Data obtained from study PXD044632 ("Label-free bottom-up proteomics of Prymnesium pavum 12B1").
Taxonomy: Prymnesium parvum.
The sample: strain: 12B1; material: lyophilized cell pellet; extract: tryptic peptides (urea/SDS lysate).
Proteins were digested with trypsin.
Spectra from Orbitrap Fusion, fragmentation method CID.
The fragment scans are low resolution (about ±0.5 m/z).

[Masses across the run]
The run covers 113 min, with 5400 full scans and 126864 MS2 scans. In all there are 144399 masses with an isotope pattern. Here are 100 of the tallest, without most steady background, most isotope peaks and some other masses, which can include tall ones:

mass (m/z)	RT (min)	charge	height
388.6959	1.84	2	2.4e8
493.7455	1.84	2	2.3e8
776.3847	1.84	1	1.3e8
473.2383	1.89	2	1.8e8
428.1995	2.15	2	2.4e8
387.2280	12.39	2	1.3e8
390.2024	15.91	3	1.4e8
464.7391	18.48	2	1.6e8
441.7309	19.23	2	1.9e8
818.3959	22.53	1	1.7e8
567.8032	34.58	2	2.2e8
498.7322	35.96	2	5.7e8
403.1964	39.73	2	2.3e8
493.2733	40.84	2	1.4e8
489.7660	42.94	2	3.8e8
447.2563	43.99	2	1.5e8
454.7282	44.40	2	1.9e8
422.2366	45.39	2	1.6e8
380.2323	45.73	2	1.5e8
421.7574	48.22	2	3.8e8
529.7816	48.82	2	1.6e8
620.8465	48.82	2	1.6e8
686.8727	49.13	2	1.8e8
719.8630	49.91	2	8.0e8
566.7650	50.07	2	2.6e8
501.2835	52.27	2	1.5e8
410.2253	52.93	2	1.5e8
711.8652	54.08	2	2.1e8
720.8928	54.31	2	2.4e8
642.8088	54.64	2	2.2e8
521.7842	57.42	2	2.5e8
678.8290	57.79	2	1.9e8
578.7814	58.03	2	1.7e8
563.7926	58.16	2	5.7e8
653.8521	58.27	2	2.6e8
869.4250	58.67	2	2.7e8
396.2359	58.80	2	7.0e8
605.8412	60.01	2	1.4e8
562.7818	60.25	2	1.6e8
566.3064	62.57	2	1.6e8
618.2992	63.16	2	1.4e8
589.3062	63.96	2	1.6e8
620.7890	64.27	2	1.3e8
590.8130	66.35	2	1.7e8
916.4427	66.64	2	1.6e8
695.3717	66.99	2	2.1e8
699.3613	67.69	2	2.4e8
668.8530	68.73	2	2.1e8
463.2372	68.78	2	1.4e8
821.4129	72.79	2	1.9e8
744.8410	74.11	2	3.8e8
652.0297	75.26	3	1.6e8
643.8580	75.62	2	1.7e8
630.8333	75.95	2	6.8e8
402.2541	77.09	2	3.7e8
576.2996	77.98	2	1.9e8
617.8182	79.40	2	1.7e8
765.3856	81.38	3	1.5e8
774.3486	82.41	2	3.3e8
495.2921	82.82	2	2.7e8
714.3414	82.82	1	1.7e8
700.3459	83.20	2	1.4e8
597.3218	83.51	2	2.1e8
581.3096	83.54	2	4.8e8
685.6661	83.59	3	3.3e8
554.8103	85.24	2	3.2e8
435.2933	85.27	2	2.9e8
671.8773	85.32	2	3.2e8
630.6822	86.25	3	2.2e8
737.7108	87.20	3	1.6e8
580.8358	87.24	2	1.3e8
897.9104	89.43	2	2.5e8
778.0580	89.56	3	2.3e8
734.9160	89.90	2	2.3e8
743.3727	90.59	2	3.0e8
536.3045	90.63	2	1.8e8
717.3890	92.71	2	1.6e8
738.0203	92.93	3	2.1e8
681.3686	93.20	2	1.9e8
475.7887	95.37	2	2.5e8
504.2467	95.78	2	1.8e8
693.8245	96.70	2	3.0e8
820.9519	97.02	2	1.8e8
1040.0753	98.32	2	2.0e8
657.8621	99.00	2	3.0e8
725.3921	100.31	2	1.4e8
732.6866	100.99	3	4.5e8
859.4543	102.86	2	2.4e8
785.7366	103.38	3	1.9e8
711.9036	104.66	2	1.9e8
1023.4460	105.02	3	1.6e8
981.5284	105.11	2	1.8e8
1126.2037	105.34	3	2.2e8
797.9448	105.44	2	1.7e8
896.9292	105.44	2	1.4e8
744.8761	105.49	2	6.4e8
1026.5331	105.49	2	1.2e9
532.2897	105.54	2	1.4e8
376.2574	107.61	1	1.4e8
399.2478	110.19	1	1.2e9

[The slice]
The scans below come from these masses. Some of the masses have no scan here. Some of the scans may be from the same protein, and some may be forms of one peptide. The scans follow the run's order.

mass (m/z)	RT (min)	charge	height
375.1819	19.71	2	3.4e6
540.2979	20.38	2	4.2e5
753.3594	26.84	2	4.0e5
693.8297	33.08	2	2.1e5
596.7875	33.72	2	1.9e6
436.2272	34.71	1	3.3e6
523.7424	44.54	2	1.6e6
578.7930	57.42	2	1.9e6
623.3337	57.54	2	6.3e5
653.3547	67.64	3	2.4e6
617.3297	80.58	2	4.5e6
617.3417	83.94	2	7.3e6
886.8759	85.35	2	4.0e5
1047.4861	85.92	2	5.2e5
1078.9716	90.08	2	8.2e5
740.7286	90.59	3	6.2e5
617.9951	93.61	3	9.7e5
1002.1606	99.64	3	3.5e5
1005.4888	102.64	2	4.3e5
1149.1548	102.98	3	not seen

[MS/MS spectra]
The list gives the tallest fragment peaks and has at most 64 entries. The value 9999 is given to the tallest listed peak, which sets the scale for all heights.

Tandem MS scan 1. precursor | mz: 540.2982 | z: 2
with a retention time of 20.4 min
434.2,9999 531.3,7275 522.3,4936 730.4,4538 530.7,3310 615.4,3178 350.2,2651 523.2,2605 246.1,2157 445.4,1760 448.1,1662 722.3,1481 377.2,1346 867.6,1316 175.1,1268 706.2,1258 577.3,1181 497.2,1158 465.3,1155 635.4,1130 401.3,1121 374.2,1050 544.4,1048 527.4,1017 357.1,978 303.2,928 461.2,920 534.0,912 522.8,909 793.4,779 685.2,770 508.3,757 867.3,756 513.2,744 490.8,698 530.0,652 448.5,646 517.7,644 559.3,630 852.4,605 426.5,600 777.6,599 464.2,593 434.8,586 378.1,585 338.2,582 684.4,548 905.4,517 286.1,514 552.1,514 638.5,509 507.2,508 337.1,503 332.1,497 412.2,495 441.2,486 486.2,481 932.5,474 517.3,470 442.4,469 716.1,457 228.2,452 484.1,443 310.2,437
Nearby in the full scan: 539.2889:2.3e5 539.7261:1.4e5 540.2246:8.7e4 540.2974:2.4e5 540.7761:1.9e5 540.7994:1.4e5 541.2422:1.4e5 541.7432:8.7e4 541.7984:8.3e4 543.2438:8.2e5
Ion assignments: 175.1 is y_1, 246.1 is y_2, 303.2 is y_3, 374.2 is y_4, 445.4 is y_5, 544.4 is y_6, 615.4 is y_7, 730.4 is y_8, 867.6 is y_9, 434.2 is y_9^2, 350.2 is b_3, 465.3 is b_4, 635.4 is b_6, 706.2 is b_7, 777.6 is b_8, 905.4 is b_10, 228.2 is y_2-H2O, 286.1 is y_3-NH3, 527.4 is y_6-NH3, 332.1 is b_3-H2O, 508.3 is a_5, 531.3 is precursor-H2O^2
Sequence: VLHDAVAAGAR
Chance of being right: 0.99
From: EF-hand domain-containing protein (AB1Y20_002671, A0AB34J9Q4)

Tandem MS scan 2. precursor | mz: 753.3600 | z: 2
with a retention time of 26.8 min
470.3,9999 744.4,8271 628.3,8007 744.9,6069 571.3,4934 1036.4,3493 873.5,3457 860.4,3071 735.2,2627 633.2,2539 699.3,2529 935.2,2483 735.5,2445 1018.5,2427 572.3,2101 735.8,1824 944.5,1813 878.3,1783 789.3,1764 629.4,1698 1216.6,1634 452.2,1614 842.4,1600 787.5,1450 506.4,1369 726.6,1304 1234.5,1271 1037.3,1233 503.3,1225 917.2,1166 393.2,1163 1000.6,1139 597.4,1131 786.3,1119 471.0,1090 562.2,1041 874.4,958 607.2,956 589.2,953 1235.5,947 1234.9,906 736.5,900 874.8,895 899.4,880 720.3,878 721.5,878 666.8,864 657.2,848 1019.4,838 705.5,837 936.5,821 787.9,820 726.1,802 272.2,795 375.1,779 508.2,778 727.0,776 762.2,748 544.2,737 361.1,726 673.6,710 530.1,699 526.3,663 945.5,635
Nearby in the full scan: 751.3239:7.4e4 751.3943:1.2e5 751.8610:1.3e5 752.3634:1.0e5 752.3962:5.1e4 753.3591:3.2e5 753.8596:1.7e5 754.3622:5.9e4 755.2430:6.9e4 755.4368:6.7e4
Ion assignments: 272.2 is y_2, 470.3 is y_4, 571.3 is y_5, 628.3 is y_6, 699.3 is y_7, 786.3 is y_8, 873.5 is y_9, 944.5 is y_10, 508.2 is y_11^2, 562.2 is b_7, 633.2 is b_8, 720.3 is b_9, 878.3 is b_11, 935.2 is b_12, 1036.4 is b_13, 1234.5 is b_15, 452.2 is y_4-H2O, 544.2 is b_7-H2O, 789.3 is b_10-H2O, 860.4 is b_11-H2O, 1018.5 is b_13-H2O, 744.4 is precursor-H2O^2, 572.3 is y_5+i, 629.4 is y_6+i, 874.4 is y_9+i, 945.5 is y_10+i, 1019.4 is b_13-H2O+i, 1037.3 is b_13+i
Sequence: SSAASSAASSAGTPTPR
Chance of being right: 0.99
From: Peptidase A1 domain-containing protein (AB1Y20_009992, A0AB34K7M6)

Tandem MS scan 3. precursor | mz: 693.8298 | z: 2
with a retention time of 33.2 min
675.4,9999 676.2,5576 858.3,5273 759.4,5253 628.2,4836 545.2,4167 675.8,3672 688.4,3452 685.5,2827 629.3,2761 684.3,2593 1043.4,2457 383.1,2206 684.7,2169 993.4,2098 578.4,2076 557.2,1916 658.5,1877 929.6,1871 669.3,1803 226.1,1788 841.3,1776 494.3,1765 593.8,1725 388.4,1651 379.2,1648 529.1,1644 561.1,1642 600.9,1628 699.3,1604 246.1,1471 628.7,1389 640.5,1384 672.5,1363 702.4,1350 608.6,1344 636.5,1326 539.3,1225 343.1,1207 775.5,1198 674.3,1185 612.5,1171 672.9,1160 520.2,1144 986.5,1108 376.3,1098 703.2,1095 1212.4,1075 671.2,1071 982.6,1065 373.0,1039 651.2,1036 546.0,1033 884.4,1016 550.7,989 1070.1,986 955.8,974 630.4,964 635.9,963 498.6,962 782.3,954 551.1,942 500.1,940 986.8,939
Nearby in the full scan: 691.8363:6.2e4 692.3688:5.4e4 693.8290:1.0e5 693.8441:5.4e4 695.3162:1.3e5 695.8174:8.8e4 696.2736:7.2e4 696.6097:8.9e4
Ion assignments: 246.1 is y_2, 388.4 is y_4, 688.4 is y_7, 759.4 is y_8, 858.3 is y_9, 929.6 is y_10, 986.5 is y_11, 658.5 is y_14^2, 529.1 is b_6, 628.2 is b_7, 699.3 is b_8, 1212.4 is b_14, 557.2 is y_6-NH3, 383.1 is b_4-H2O
Sequence: AEAEGAVANGEAAAR
Chance of being right: 0.99
From: Cux N-terminal domain-containing protein (AB1Y20_023355, A0AB34JF75)

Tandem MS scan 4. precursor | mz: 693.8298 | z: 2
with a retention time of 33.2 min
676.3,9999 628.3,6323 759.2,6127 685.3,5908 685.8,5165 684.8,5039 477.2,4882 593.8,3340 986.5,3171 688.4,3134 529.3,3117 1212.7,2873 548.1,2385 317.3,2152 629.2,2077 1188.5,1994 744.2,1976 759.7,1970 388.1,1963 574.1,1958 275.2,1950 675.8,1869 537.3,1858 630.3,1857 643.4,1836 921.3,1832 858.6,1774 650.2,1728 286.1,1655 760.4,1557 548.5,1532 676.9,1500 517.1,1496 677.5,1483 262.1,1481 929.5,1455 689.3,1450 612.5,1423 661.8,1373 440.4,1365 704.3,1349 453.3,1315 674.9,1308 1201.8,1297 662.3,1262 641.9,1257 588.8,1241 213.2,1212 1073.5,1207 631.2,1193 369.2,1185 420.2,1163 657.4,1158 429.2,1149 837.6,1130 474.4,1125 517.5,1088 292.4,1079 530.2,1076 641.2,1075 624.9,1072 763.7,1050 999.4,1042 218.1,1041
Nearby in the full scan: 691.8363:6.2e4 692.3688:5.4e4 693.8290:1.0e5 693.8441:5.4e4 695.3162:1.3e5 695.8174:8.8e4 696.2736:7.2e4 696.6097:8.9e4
The same precursor as scan 3 and at about the same time. Shared peaks include scan 3's b_7, b_14, y_4, y_7, y_8, y_9, y_10 and y_11.
Ion assignments: 317.3 is y_3, 388.1 is y_4, 517.1 is y_5, 574.1 is y_6, 688.4 is y_7, 759.2 is y_8, 858.6 is y_9, 929.5 is y_10, 986.5 is y_11, 593.8 is y_13^2, 529.3 is b_6, 628.3 is b_7, 999.4 is b_11, 1212.7 is b_14, 685.3 is precursor-H2O^2, 685.8 is precursor-NH3^2, 530.2 is b_6+i, 629.2 is b_7+i, 689.3 is y_7+i
Sequence: AEAEGAVANGEAAAR
Chance of being right: 0.99
From: Cux N-terminal domain-containing protein (AB1Y20_023355, A0AB34JF75)

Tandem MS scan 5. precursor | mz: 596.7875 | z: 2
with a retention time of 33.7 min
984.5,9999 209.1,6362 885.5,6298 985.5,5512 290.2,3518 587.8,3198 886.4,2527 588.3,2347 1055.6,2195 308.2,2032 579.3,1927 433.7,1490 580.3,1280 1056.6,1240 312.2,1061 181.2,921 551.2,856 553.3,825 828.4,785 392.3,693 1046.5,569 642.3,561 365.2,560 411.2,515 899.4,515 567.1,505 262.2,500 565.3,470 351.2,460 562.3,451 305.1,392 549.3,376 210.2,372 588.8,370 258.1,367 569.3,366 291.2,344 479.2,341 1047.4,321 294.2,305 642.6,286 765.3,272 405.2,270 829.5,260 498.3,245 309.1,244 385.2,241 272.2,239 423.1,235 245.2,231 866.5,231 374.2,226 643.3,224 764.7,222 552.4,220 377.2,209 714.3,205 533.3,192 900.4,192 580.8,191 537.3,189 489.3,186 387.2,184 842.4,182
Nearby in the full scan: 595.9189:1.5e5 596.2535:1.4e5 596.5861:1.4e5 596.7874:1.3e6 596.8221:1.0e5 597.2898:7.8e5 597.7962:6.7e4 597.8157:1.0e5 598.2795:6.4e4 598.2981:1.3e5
Ion assignments: 294.2 is y_2, 351.2 is y_3, 479.2 is y_5, 642.3 is y_6, 828.4 is y_8, 885.5 is y_9, 984.5 is y_10, 1055.6 is y_11, 209.1 is b_2, 308.2 is b_3, 365.2 is b_4, 551.2 is b_6, 714.3 is b_7, 842.4 is b_9, 899.4 is b_10, 1046.5 is b_11, 290.2 is b_3-H2O, 533.3 is b_6-H2O, 181.2 is a_2, 587.8 is precursor-H2O^2, 552.4 is b_6+i, 829.5 is y_8+i, 886.4 is y_9+i, 900.4 is b_10+i, 985.5 is y_10+i, 1047.4 is b_11+i, 1056.6 is y_11+i
Sequence: HAVGGEYGAGFK
Chance of being right: 0.99
From: EF-hand domain-containing protein (AB1Y20_002671, A0AB34J9Q4)

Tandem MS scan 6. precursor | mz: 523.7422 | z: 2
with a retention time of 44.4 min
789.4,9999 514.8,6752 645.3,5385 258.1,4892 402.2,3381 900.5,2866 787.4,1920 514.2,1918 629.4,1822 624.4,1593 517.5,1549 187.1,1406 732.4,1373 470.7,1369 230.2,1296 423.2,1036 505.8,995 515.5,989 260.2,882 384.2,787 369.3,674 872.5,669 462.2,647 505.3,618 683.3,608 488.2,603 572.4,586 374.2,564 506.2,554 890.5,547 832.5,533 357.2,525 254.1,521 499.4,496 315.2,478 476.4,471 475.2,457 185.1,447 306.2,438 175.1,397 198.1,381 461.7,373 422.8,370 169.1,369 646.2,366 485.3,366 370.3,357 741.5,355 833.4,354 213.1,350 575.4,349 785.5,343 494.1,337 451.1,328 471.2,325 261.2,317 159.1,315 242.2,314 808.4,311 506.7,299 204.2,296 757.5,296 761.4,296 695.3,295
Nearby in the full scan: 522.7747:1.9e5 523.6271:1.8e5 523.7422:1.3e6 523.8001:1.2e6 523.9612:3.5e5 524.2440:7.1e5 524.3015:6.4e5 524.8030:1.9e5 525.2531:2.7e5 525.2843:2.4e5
Ion assignments: 175.1 is y_1, 306.2 is y_2, 645.3 is y_6, 732.4 is y_7, 789.4 is y_8, 258.1 is b_2, 315.2 is b_3, 402.2 is b_4, 499.4 is b_5, 741.5 is b_8, 872.5 is b_9, 384.2 is b_4-H2O, 230.2 is a_2, 374.2 is a_4, 514.8 is precursor-H2O^2, 159.1 is W immonium, 646.2 is y_6+i
Sequence: AWGSPNGAMR
Chance of being right: 0.99
From: EF-hand domain-containing protein (AB1Y20_002671, A0AB34J9Q4)

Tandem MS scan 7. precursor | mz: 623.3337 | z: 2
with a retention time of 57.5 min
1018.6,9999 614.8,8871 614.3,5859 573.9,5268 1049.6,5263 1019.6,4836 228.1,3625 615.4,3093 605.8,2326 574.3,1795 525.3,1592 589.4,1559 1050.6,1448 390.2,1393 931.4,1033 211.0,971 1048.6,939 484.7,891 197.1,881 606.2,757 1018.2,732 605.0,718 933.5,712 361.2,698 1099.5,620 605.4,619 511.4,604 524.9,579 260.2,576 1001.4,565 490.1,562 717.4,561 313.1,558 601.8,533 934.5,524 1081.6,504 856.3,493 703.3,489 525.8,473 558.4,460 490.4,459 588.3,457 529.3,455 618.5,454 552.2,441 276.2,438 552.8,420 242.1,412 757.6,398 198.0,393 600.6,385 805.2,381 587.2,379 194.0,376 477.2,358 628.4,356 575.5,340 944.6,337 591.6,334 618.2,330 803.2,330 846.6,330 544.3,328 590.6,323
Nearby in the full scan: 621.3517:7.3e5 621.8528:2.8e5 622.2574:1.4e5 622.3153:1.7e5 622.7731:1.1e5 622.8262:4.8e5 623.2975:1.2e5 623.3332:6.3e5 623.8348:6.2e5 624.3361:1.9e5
Ion assignments: 260.2 is y_2, 361.2 is y_3, 490.4 is y_4, 589.4 is y_5, 931.4 is y_8, 1018.6 is y_9, 573.9 is y_10^2, 228.1 is b_2, 544.3 is b_5, 1099.5 is b_10, 242.1 is y_2-H2O, 1001.4 is y_9-NH3, 211.0 is b_2-NH3, 1081.6 is b_10-H2O, 614.8 is precursor-H2O^2, 1019.6 is y_9+i
Sequence: VQSNDIVETIK
Chance of being right: 0.99
From: DNA-directed RNA polymerase subunit (AB1Y20_020353, A0AB34JXD5)

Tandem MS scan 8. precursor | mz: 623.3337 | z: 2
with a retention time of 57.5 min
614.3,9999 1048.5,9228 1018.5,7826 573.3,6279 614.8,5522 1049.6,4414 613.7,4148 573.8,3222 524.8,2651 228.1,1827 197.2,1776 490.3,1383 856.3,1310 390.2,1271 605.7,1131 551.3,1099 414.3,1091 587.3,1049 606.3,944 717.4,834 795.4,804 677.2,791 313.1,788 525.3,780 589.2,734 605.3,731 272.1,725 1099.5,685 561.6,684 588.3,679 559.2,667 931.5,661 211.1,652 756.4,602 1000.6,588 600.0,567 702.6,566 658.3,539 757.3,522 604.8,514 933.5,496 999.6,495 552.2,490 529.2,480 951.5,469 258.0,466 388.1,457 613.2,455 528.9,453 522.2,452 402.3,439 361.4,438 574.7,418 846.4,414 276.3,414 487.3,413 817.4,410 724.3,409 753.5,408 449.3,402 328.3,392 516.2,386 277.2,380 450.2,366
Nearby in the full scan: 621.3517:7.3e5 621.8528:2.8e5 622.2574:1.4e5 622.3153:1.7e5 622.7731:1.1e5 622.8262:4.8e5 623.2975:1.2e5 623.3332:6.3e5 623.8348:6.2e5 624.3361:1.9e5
The same precursor as scan 7 and at about the same time. The peaks in common include that scan's b_2, b_10, y_3, y_4, y_5, y_8, y_9 and y_10^2.
Ion assignments: 361.4 is y_3, 490.3 is y_4, 589.2 is y_5, 817.4 is y_7, 931.5 is y_8, 1018.5 is y_9, 573.8 is y_10^2, 228.1 is b_2, 756.4 is b_7, 1099.5 is b_10, 1000.6 is y_9-H2O, 211.1 is b_2-NH3, 516.2 is a_5, 614.3 is precursor-H2O^2
Sequence: VQSNDIVETIK
Chance of being right: 0.99
From: DNA-directed RNA polymerase subunit (AB1Y20_020353, A0AB34JXD5)

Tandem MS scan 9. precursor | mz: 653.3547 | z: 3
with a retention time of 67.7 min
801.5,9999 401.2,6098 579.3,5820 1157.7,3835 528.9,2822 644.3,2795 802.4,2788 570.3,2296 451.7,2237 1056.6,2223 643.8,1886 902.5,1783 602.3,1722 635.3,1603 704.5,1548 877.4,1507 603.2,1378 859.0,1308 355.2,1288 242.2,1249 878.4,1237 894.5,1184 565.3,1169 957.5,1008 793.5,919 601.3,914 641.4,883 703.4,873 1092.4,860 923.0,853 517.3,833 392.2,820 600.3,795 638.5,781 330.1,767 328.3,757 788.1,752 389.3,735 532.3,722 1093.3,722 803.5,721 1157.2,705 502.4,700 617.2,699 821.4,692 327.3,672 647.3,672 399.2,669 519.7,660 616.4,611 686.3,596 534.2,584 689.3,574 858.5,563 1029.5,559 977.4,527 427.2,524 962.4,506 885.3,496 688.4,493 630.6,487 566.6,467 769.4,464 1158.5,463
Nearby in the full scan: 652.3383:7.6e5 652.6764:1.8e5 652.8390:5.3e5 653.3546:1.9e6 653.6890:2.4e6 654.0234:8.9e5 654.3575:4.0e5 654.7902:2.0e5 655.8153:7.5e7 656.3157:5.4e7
Ion assignments: 532.3 is y_4, 704.5 is y_6, 801.5 is y_7, 401.2 is y_7^2, 902.5 is y_8, 451.7 is y_8^2, 600.3 is y_11^2, 859.0 is y_15^2, 894.5 is y_16^2, 923.0 is y_17^2, 242.2 is b_3, 355.2 is b_4, 502.4 is b_5, 957.5 is b_9, 1056.6 is b_10, 528.9 is b_10^2, 1157.7 is b_11, 579.3 is b_11^2, 686.3 is y_6-H2O, 793.5 is y_14-H2O^2, 570.3 is b_11-H2O^2, 769.4 is b_15-H2O^2, 1158.5 is b_11+i
Sequence: IGAIFKEPTVTPTAEQQK
Chance of being right: 0.99
From: EF-hand domain-containing protein (AB1Y20_002671, A0AB34J9Q4)

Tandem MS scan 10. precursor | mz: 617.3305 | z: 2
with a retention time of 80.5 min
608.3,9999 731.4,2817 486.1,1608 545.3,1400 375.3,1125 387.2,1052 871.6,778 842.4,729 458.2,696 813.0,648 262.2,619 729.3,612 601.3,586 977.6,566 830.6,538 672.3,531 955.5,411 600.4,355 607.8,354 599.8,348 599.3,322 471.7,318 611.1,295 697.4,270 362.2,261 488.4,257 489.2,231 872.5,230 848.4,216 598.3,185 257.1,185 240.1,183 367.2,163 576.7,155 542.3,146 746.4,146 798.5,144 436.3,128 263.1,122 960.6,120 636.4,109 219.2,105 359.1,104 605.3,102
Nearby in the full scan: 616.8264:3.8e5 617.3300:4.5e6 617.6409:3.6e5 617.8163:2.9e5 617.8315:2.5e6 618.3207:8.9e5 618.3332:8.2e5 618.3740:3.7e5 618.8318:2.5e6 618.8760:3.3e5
Ion assignments: 262.2 is y_2, 375.3 is y_3, 488.4 is y_4, 545.3 is y_5, 731.4 is y_7, 830.6 is y_8, 977.6 is y_9, 257.1 is b_2, 599.3 is y_6-NH3, 240.1 is b_2-NH3, 387.2 is b_3-NH3, 486.1 is b_4-NH3, 600.4 is b_5-H2O, 601.3 is b_5-NH3, 672.3 is b_6-NH3, 729.3 is b_7-NH3, 842.4 is b_8-NH3, 955.5 is b_9-NH3, 608.3 is precursor-H2O^2
Sequence: QQFVDAGLLSR
Chance of being right: 0.99
From: EF-hand domain-containing protein (AB1Y20_002671, A0AB34J9Q4)

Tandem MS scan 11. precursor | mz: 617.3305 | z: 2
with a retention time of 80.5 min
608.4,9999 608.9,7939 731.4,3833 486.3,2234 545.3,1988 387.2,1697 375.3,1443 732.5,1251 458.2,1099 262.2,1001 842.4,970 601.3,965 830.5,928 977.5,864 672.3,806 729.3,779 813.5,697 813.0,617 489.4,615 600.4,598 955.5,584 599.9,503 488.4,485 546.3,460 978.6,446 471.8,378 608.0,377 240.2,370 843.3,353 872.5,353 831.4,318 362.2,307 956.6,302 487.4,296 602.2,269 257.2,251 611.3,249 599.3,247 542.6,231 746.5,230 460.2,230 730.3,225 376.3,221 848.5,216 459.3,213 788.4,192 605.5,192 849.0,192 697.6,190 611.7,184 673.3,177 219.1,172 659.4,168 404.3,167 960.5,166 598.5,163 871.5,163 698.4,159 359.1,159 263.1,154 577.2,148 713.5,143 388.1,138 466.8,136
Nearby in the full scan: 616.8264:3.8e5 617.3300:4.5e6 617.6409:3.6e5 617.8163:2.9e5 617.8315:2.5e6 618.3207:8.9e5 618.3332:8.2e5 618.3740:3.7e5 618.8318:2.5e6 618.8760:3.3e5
The same precursor as scan 10 and at about the same time. Shared peaks include that scan's b_2, y_2, y_3, y_4, y_5, y_7, y_8 and y_9.
Ion assignments: 262.2 is y_2, 375.3 is y_3, 488.4 is y_4, 545.3 is y_5, 731.4 is y_7, 830.5 is y_8, 977.5 is y_9, 489.4 is y_9^2, 257.2 is b_2, 599.3 is y_6-NH3, 813.5 is y_8-NH3, 240.2 is b_2-NH3, 387.2 is b_3-NH3, 486.3 is b_4-NH3, 600.4 is b_5-H2O, 601.3 is b_5-NH3, 672.3 is b_6-NH3, 729.3 is b_7-NH3, 842.4 is b_8-NH3, 955.5 is b_9-NH3, 608.4 is precursor-H2O^2, 388.1 is b_3-NH3+i, 487.4 is b_4-NH3+i, 546.3 is y_5+i, 602.2 is b_5-NH3+i, 673.3 is b_6-NH3+i, 730.3 is b_7-NH3+i, 732.5 is y_7+i, 843.3 is b_8-NH3+i, 956.6 is b_9-NH3+i, 978.6 is y_9+i
Sequence: QQFVDAGLLSR
Chance of being right: 0.99
From: EF-hand domain-containing protein (AB1Y20_002671, A0AB34J9Q4)

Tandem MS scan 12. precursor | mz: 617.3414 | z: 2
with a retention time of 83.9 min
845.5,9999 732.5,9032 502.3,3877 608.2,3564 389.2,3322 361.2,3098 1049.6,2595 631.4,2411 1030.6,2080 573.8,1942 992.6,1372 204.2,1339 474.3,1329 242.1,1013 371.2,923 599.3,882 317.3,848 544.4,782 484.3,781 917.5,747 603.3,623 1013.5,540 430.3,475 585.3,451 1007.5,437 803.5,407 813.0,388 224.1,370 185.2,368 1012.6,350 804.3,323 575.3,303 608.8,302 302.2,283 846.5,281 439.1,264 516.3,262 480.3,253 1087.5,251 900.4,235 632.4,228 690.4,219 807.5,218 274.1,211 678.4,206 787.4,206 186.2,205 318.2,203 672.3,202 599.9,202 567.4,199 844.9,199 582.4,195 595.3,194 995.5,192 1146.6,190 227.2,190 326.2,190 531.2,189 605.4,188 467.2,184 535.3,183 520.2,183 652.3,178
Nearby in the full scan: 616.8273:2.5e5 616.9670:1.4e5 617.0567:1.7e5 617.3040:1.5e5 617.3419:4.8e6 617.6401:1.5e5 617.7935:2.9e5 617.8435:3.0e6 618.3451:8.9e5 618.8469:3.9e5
Ion assignments: 204.2 is y_2, 317.3 is y_3, 430.3 is y_4, 544.4 is y_5, 631.4 is y_6, 732.5 is y_7, 845.5 is y_8, 992.6 is y_9, 1049.6 is y_10, 573.8 is y_11^2, 185.2 is b_2, 242.1 is b_3, 389.2 is b_4, 502.3 is b_5, 603.3 is b_6, 690.4 is b_7, 917.5 is b_9, 1030.6 is b_10, 1087.5 is b_11, 224.1 is b_3-H2O, 371.2 is b_4-H2O, 484.3 is b_5-H2O, 585.3 is b_6-H2O, 672.3 is b_7-H2O, 787.4 is b_8-NH3, 900.4 is b_9-NH3, 1012.6 is b_10-H2O, 361.2 is a_4, 474.3 is a_5, 608.2 is precursor-H2O^2, 632.4 is y_6+i, 846.5 is y_8+i
Sequence: SPGFITSNLIGK
Chance of being right: 0.99
From: EF-hand domain-containing protein (AB1Y20_002671, A0AB34J9Q4)

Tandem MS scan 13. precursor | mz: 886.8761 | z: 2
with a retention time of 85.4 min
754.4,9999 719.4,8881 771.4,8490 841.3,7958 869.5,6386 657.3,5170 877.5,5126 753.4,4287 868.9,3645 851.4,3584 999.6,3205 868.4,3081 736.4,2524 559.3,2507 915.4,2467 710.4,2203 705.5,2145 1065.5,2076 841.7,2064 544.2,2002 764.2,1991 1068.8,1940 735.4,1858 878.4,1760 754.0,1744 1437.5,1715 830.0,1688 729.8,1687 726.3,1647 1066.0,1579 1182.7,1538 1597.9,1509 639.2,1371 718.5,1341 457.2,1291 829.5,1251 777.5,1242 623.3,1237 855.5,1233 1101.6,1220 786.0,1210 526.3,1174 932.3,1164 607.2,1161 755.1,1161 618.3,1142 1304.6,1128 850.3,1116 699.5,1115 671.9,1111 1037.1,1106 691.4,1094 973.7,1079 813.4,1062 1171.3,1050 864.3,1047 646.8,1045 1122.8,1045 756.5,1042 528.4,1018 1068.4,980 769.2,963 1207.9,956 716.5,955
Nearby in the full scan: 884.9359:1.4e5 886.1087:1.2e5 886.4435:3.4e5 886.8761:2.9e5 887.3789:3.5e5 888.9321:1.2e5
Ion assignments: 607.2 is y_5, 754.4 is y_6, 841.3 is y_7, 1068.4 is y_10, 1182.7 is y_11, 719.4 is y_14^2, 705.5 is b_7, 932.3 is b_10, 736.4 is y_6-H2O, 877.5 is precursor-H2O^2
Sequence: GYDPASNGGISFDDAMR
Chance of being right: 0.90
From: Thiol-disulfide oxidoreductase DCC (AB1Y20_018026, A0AB34JR18)

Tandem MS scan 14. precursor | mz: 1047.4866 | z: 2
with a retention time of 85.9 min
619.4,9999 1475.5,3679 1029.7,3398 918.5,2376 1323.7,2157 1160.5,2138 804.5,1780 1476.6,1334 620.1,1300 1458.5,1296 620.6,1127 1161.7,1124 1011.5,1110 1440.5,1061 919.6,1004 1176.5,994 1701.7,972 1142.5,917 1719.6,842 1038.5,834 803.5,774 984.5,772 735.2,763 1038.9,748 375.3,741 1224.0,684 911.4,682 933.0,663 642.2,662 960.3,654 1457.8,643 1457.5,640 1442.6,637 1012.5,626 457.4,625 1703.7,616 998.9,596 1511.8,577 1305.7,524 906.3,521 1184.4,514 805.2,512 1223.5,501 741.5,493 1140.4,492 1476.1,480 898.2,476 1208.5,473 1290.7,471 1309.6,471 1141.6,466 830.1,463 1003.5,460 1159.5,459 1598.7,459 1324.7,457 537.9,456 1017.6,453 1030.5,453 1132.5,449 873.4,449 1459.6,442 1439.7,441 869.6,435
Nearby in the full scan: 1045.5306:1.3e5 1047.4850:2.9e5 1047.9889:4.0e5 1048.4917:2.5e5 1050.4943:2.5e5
Ion assignments: 375.3 is y_3, 619.4 is y_5, 804.5 is y_7, 918.5 is y_8, 1160.5 is y_10, 1323.7 is y_11, 1511.8 is y_13, 1598.7 is y_14, 1176.5 is b_11, 1290.7 is b_12, 1475.5 is b_14, 1719.6 is b_16, 1142.5 is y_10-H2O, 1305.7 is y_11-H2O, 1159.5 is b_11-NH3, 1457.5 is b_14-H2O, 1458.5 is b_14-NH3, 1701.7 is b_16-H2O, 642.2 is a_7, 1038.5 is precursor-H2O^2, 919.6 is y_8+i, 1161.7 is y_10+i, 1324.7 is y_11+i, 1459.6 is b_14-NH3+i
Sequence: YSSASSSTYLENGQPFSIR
Chance of being right: 0.90
From: Peptidase A1 domain-containing protein (AB1Y20_009992, A0AB34K7M6)

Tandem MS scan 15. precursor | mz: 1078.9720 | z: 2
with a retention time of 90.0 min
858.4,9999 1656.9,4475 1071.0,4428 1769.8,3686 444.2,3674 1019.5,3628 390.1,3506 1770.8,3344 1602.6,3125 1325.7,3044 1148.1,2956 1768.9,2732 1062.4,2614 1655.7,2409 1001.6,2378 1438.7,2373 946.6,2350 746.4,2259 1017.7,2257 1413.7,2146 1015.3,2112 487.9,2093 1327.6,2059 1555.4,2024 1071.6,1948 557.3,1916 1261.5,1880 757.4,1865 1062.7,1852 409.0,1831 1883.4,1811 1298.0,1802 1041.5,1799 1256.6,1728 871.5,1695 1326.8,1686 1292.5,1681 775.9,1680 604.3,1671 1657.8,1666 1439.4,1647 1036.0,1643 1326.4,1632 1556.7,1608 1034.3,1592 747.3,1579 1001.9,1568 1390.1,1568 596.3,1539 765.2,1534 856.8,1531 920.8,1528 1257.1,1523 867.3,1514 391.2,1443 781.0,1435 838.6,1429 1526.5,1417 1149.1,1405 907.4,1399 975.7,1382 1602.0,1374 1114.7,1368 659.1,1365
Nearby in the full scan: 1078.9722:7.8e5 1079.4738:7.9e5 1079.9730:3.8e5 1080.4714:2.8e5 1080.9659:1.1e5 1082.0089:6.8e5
Ion assignments: nothing assigned
Sequence: unknown

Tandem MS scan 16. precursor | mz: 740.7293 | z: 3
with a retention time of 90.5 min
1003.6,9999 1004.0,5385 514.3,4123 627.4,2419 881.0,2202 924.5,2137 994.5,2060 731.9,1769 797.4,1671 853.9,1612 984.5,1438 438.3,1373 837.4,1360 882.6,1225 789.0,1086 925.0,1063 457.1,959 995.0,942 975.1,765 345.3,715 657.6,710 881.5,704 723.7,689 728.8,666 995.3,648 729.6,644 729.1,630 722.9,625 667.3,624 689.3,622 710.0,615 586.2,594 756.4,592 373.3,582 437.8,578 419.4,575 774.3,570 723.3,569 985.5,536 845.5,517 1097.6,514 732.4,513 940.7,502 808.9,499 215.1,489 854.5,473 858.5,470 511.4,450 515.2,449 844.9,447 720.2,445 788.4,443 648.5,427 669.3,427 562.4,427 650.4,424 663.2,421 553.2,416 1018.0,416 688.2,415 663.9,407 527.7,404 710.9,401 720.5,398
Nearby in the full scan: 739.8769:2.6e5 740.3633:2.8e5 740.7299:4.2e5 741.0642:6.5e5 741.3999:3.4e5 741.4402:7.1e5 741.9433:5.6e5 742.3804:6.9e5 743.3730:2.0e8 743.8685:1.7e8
Ion assignments: 457.1 is y_5, 514.3 is y_6, 627.4 is y_7, 984.5 is y_10, 1097.6 is y_11, 837.4 is y_17^2, 881.0 is y_18^2, 924.5 is y_19^2, 975.1 is y_20^2, 1003.6 is y_21^2, 215.1 is b_2, 373.3 is b_4, 774.3 is b_9, 562.4 is b_12^2, 797.4 is b_16^2, 853.9 is b_17^2, 882.6 is b_18^2, 994.5 is y_21-H2O^2, 515.2 is y_6+i, 985.5 is y_10+i
Sequence: TLGTSSGGLIHVINNELGPGGAR
Chance of being right: 0.90
From: DNA-directed RNA polymerase subunit (AB1Y20_020353, A0AB34JXD5)

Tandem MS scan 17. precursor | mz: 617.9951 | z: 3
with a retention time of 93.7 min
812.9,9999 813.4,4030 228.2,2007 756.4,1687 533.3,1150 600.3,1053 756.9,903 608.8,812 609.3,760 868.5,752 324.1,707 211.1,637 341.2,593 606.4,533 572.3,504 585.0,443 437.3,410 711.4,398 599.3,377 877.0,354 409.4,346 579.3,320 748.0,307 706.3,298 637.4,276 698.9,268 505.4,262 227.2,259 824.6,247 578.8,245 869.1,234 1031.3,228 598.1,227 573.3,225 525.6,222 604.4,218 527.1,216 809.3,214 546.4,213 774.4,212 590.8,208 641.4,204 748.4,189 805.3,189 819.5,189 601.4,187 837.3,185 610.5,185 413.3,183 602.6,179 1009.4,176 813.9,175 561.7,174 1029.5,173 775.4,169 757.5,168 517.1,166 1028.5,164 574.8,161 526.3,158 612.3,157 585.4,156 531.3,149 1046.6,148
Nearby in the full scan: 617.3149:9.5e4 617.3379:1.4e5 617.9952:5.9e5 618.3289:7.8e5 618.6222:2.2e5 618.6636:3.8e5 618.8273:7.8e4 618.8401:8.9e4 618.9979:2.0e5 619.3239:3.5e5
Ion assignments: 711.4 is y_7, 824.6 is y_8, 590.8 is y_11^2, 641.4 is y_12^2, 698.9 is y_13^2, 756.4 is y_14^2, 812.9 is y_15^2, 877.0 is y_16^2, 228.2 is b_2, 341.2 is b_3, 211.1 is b_2-NH3, 324.1 is b_3-NH3
Sequence: VQLDDTEQVILAHVSGK
Chance of being right: 0.99
From: Translation initiation factor IF-1, chloroplastic (AB1Y20_009995, A0AB34K626)

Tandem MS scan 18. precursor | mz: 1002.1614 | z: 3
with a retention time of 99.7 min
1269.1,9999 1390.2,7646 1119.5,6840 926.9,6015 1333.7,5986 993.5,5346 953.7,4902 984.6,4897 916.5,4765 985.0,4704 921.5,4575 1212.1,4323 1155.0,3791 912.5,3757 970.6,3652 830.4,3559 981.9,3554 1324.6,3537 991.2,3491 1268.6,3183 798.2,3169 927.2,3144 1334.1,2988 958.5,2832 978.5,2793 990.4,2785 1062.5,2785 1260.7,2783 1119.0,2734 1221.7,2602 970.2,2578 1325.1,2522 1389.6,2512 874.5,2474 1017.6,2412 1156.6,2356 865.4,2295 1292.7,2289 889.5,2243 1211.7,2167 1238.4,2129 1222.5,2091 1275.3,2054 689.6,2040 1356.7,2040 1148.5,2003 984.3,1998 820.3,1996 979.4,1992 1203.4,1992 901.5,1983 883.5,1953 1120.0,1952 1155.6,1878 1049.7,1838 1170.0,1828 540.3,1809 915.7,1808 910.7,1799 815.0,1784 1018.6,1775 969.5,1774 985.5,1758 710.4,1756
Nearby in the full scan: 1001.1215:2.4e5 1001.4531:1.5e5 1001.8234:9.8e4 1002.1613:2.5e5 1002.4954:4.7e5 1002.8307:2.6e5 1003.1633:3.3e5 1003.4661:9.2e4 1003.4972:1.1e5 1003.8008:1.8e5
Ion assignments: 1017.6 is y_9, 1221.7 is y_11, 1292.7 is y_12, 798.2 is y_15^2, 970.2 is y_19^2, 1062.5 is y_21^2, 1119.5 is y_22^2, 1155.0 is y_23^2, 1268.6 is y_25^2, 926.9 is y_27^3, 865.4 is b_8-NH3, 978.5 is b_9-NH3, 912.5 is y_18^2 or y_8-H2O, 1211.7 is y_24^2 or b_24^2, 1389.6 is y_27^2 or y_13-NH3, 979.4 is b_9-NH3+i, 1018.6 is y_9+i
Sequence: LLLENNANIADTGASTNAGFSPLHYAAMK
Chance of being right: 0.90
From: Uncharacterized protein (AB1Y20_011754, A0AB34IIB9)

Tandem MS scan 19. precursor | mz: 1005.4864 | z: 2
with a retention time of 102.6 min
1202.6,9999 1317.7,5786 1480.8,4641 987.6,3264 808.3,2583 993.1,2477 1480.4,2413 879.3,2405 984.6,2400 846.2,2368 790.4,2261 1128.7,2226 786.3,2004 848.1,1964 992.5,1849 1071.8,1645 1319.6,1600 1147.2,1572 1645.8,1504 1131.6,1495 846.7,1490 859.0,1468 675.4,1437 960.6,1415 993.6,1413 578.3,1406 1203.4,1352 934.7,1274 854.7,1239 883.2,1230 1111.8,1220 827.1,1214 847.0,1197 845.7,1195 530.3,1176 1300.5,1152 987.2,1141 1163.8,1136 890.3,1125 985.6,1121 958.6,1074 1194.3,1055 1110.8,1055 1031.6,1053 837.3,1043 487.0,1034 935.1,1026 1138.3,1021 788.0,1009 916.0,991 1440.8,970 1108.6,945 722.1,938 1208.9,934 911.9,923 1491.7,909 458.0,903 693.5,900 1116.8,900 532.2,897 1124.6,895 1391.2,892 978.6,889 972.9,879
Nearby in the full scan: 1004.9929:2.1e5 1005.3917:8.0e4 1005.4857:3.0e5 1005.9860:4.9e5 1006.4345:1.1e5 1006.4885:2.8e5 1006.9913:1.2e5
Ion assignments: 879.3 is y_8, 992.5 is y_9, 1202.6 is y_11, 1317.7 is y_12, 1480.8 is y_13, 530.3 is b_4, 693.5 is b_5, 808.3 is b_6, 1131.6 is b_9, 790.4 is b_6-H2O, 1203.4 is y_11+i
Sequence: TEIWYDPIIQSSDSVEK
Chance of being right: 0.90
From: DNA-directed RNA polymerase subunit (AB1Y20_020353, A0AB34JXD5)

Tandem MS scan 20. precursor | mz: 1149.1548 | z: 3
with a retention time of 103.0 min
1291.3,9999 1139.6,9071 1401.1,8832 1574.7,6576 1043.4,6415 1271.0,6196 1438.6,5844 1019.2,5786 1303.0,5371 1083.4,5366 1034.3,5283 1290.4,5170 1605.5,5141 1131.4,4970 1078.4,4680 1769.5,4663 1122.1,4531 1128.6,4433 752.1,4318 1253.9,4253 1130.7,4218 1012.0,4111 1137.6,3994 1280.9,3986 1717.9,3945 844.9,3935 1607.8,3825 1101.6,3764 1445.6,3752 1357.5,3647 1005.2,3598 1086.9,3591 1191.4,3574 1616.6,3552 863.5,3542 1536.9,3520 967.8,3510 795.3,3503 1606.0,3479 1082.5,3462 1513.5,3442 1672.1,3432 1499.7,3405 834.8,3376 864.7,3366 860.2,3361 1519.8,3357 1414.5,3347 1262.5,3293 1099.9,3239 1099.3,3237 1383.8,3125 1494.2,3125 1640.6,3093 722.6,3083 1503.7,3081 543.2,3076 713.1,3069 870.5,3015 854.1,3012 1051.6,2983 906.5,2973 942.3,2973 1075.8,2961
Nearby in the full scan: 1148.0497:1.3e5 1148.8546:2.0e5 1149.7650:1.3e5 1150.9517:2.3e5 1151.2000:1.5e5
Ion assignments: nothing assigned
Sequence: no peptide assigned

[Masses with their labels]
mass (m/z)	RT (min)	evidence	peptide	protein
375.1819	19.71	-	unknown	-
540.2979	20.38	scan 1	VLHDAVAAGAR	EF-hand domain-containing protein (A0AB34J9Q4)
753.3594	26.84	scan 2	SSAASSAASSAGTPTPR	Peptidase A1 domain-containing protein (A0AB34K7M6)
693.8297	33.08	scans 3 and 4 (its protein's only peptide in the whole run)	AEAEGAVANGEAAAR	Cux N-terminal domain-containing protein (A0AB34JF75) (rests on one peptide)
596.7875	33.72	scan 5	HAVGGEYGAGFK	EF-hand domain-containing protein (A0AB34J9Q4)
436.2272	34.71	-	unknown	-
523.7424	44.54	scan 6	AWGSPNGAMR	EF-hand domain-containing protein (A0AB34J9Q4)
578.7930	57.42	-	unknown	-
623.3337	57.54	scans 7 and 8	VQSNDIVETIK	DNA-directed RNA polymerase subunit (A0AB34JXD5)
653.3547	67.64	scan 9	IGAIFKEPTVTPTAEQQK	EF-hand domain-containing protein (A0AB34J9Q4)
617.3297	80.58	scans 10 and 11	QQFVDAGLLSR	EF-hand domain-containing protein (A0AB34J9Q4)
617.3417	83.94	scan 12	SPGFITSNLIGK	EF-hand domain-containing protein (A0AB34J9Q4)
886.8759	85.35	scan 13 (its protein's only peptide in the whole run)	GYDPASNGGISFDDAMR	Thiol-disulfide oxidoreductase DCC (A0AB34JR18) (rests on one peptide)
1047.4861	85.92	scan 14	YSSASSSTYLENGQPFSIR	Peptidase A1 domain-containing protein (A0AB34K7M6)
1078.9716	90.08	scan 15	unknown	-
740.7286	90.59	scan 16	TLGTSSGGLIHVINNELGPGGAR	DNA-directed RNA polymerase subunit (A0AB34JXD5)
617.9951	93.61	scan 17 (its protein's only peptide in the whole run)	VQLDDTEQVILAHVSGK	Translation initiation factor IF-1, chloroplastic (A0AB34K626) (rests on one peptide)
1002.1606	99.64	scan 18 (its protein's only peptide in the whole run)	LLLENNANIADTGASTNAGFSPLHYAAMK	Uncharacterized protein (A0AB34IIB9) (rests on one peptide)
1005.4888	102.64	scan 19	TEIWYDPIIQSSDSVEK	DNA-directed RNA polymerase subunit (A0AB34JXD5)
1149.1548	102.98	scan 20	unknown	-

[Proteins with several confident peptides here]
- Scans 1, 5, 6, 9, 10, 11 and 12: 6 peptides of EF-hand domain-containing protein (AB1Y20_002671, A0AB34J9Q4). These scans cover residues 57-85, 92-101, 132-143, 234-244 and 291-302 of its 467 residues.
- Scans 2 and 14: 2 peptides of Peptidase A1 domain-containing protein (AB1Y20_009992, A0AB34K7M6). These scans cover residues 51-67 and 168-186 of its 433 residues.
- Scans 7, 8, 16 and 19: 3 peptides of DNA-directed RNA polymerase subunit (AB1Y20_020353, A0AB34JXD5). These scans cover residues 608-630, 1149-1165 and 1338-1348 of its 1635 residues.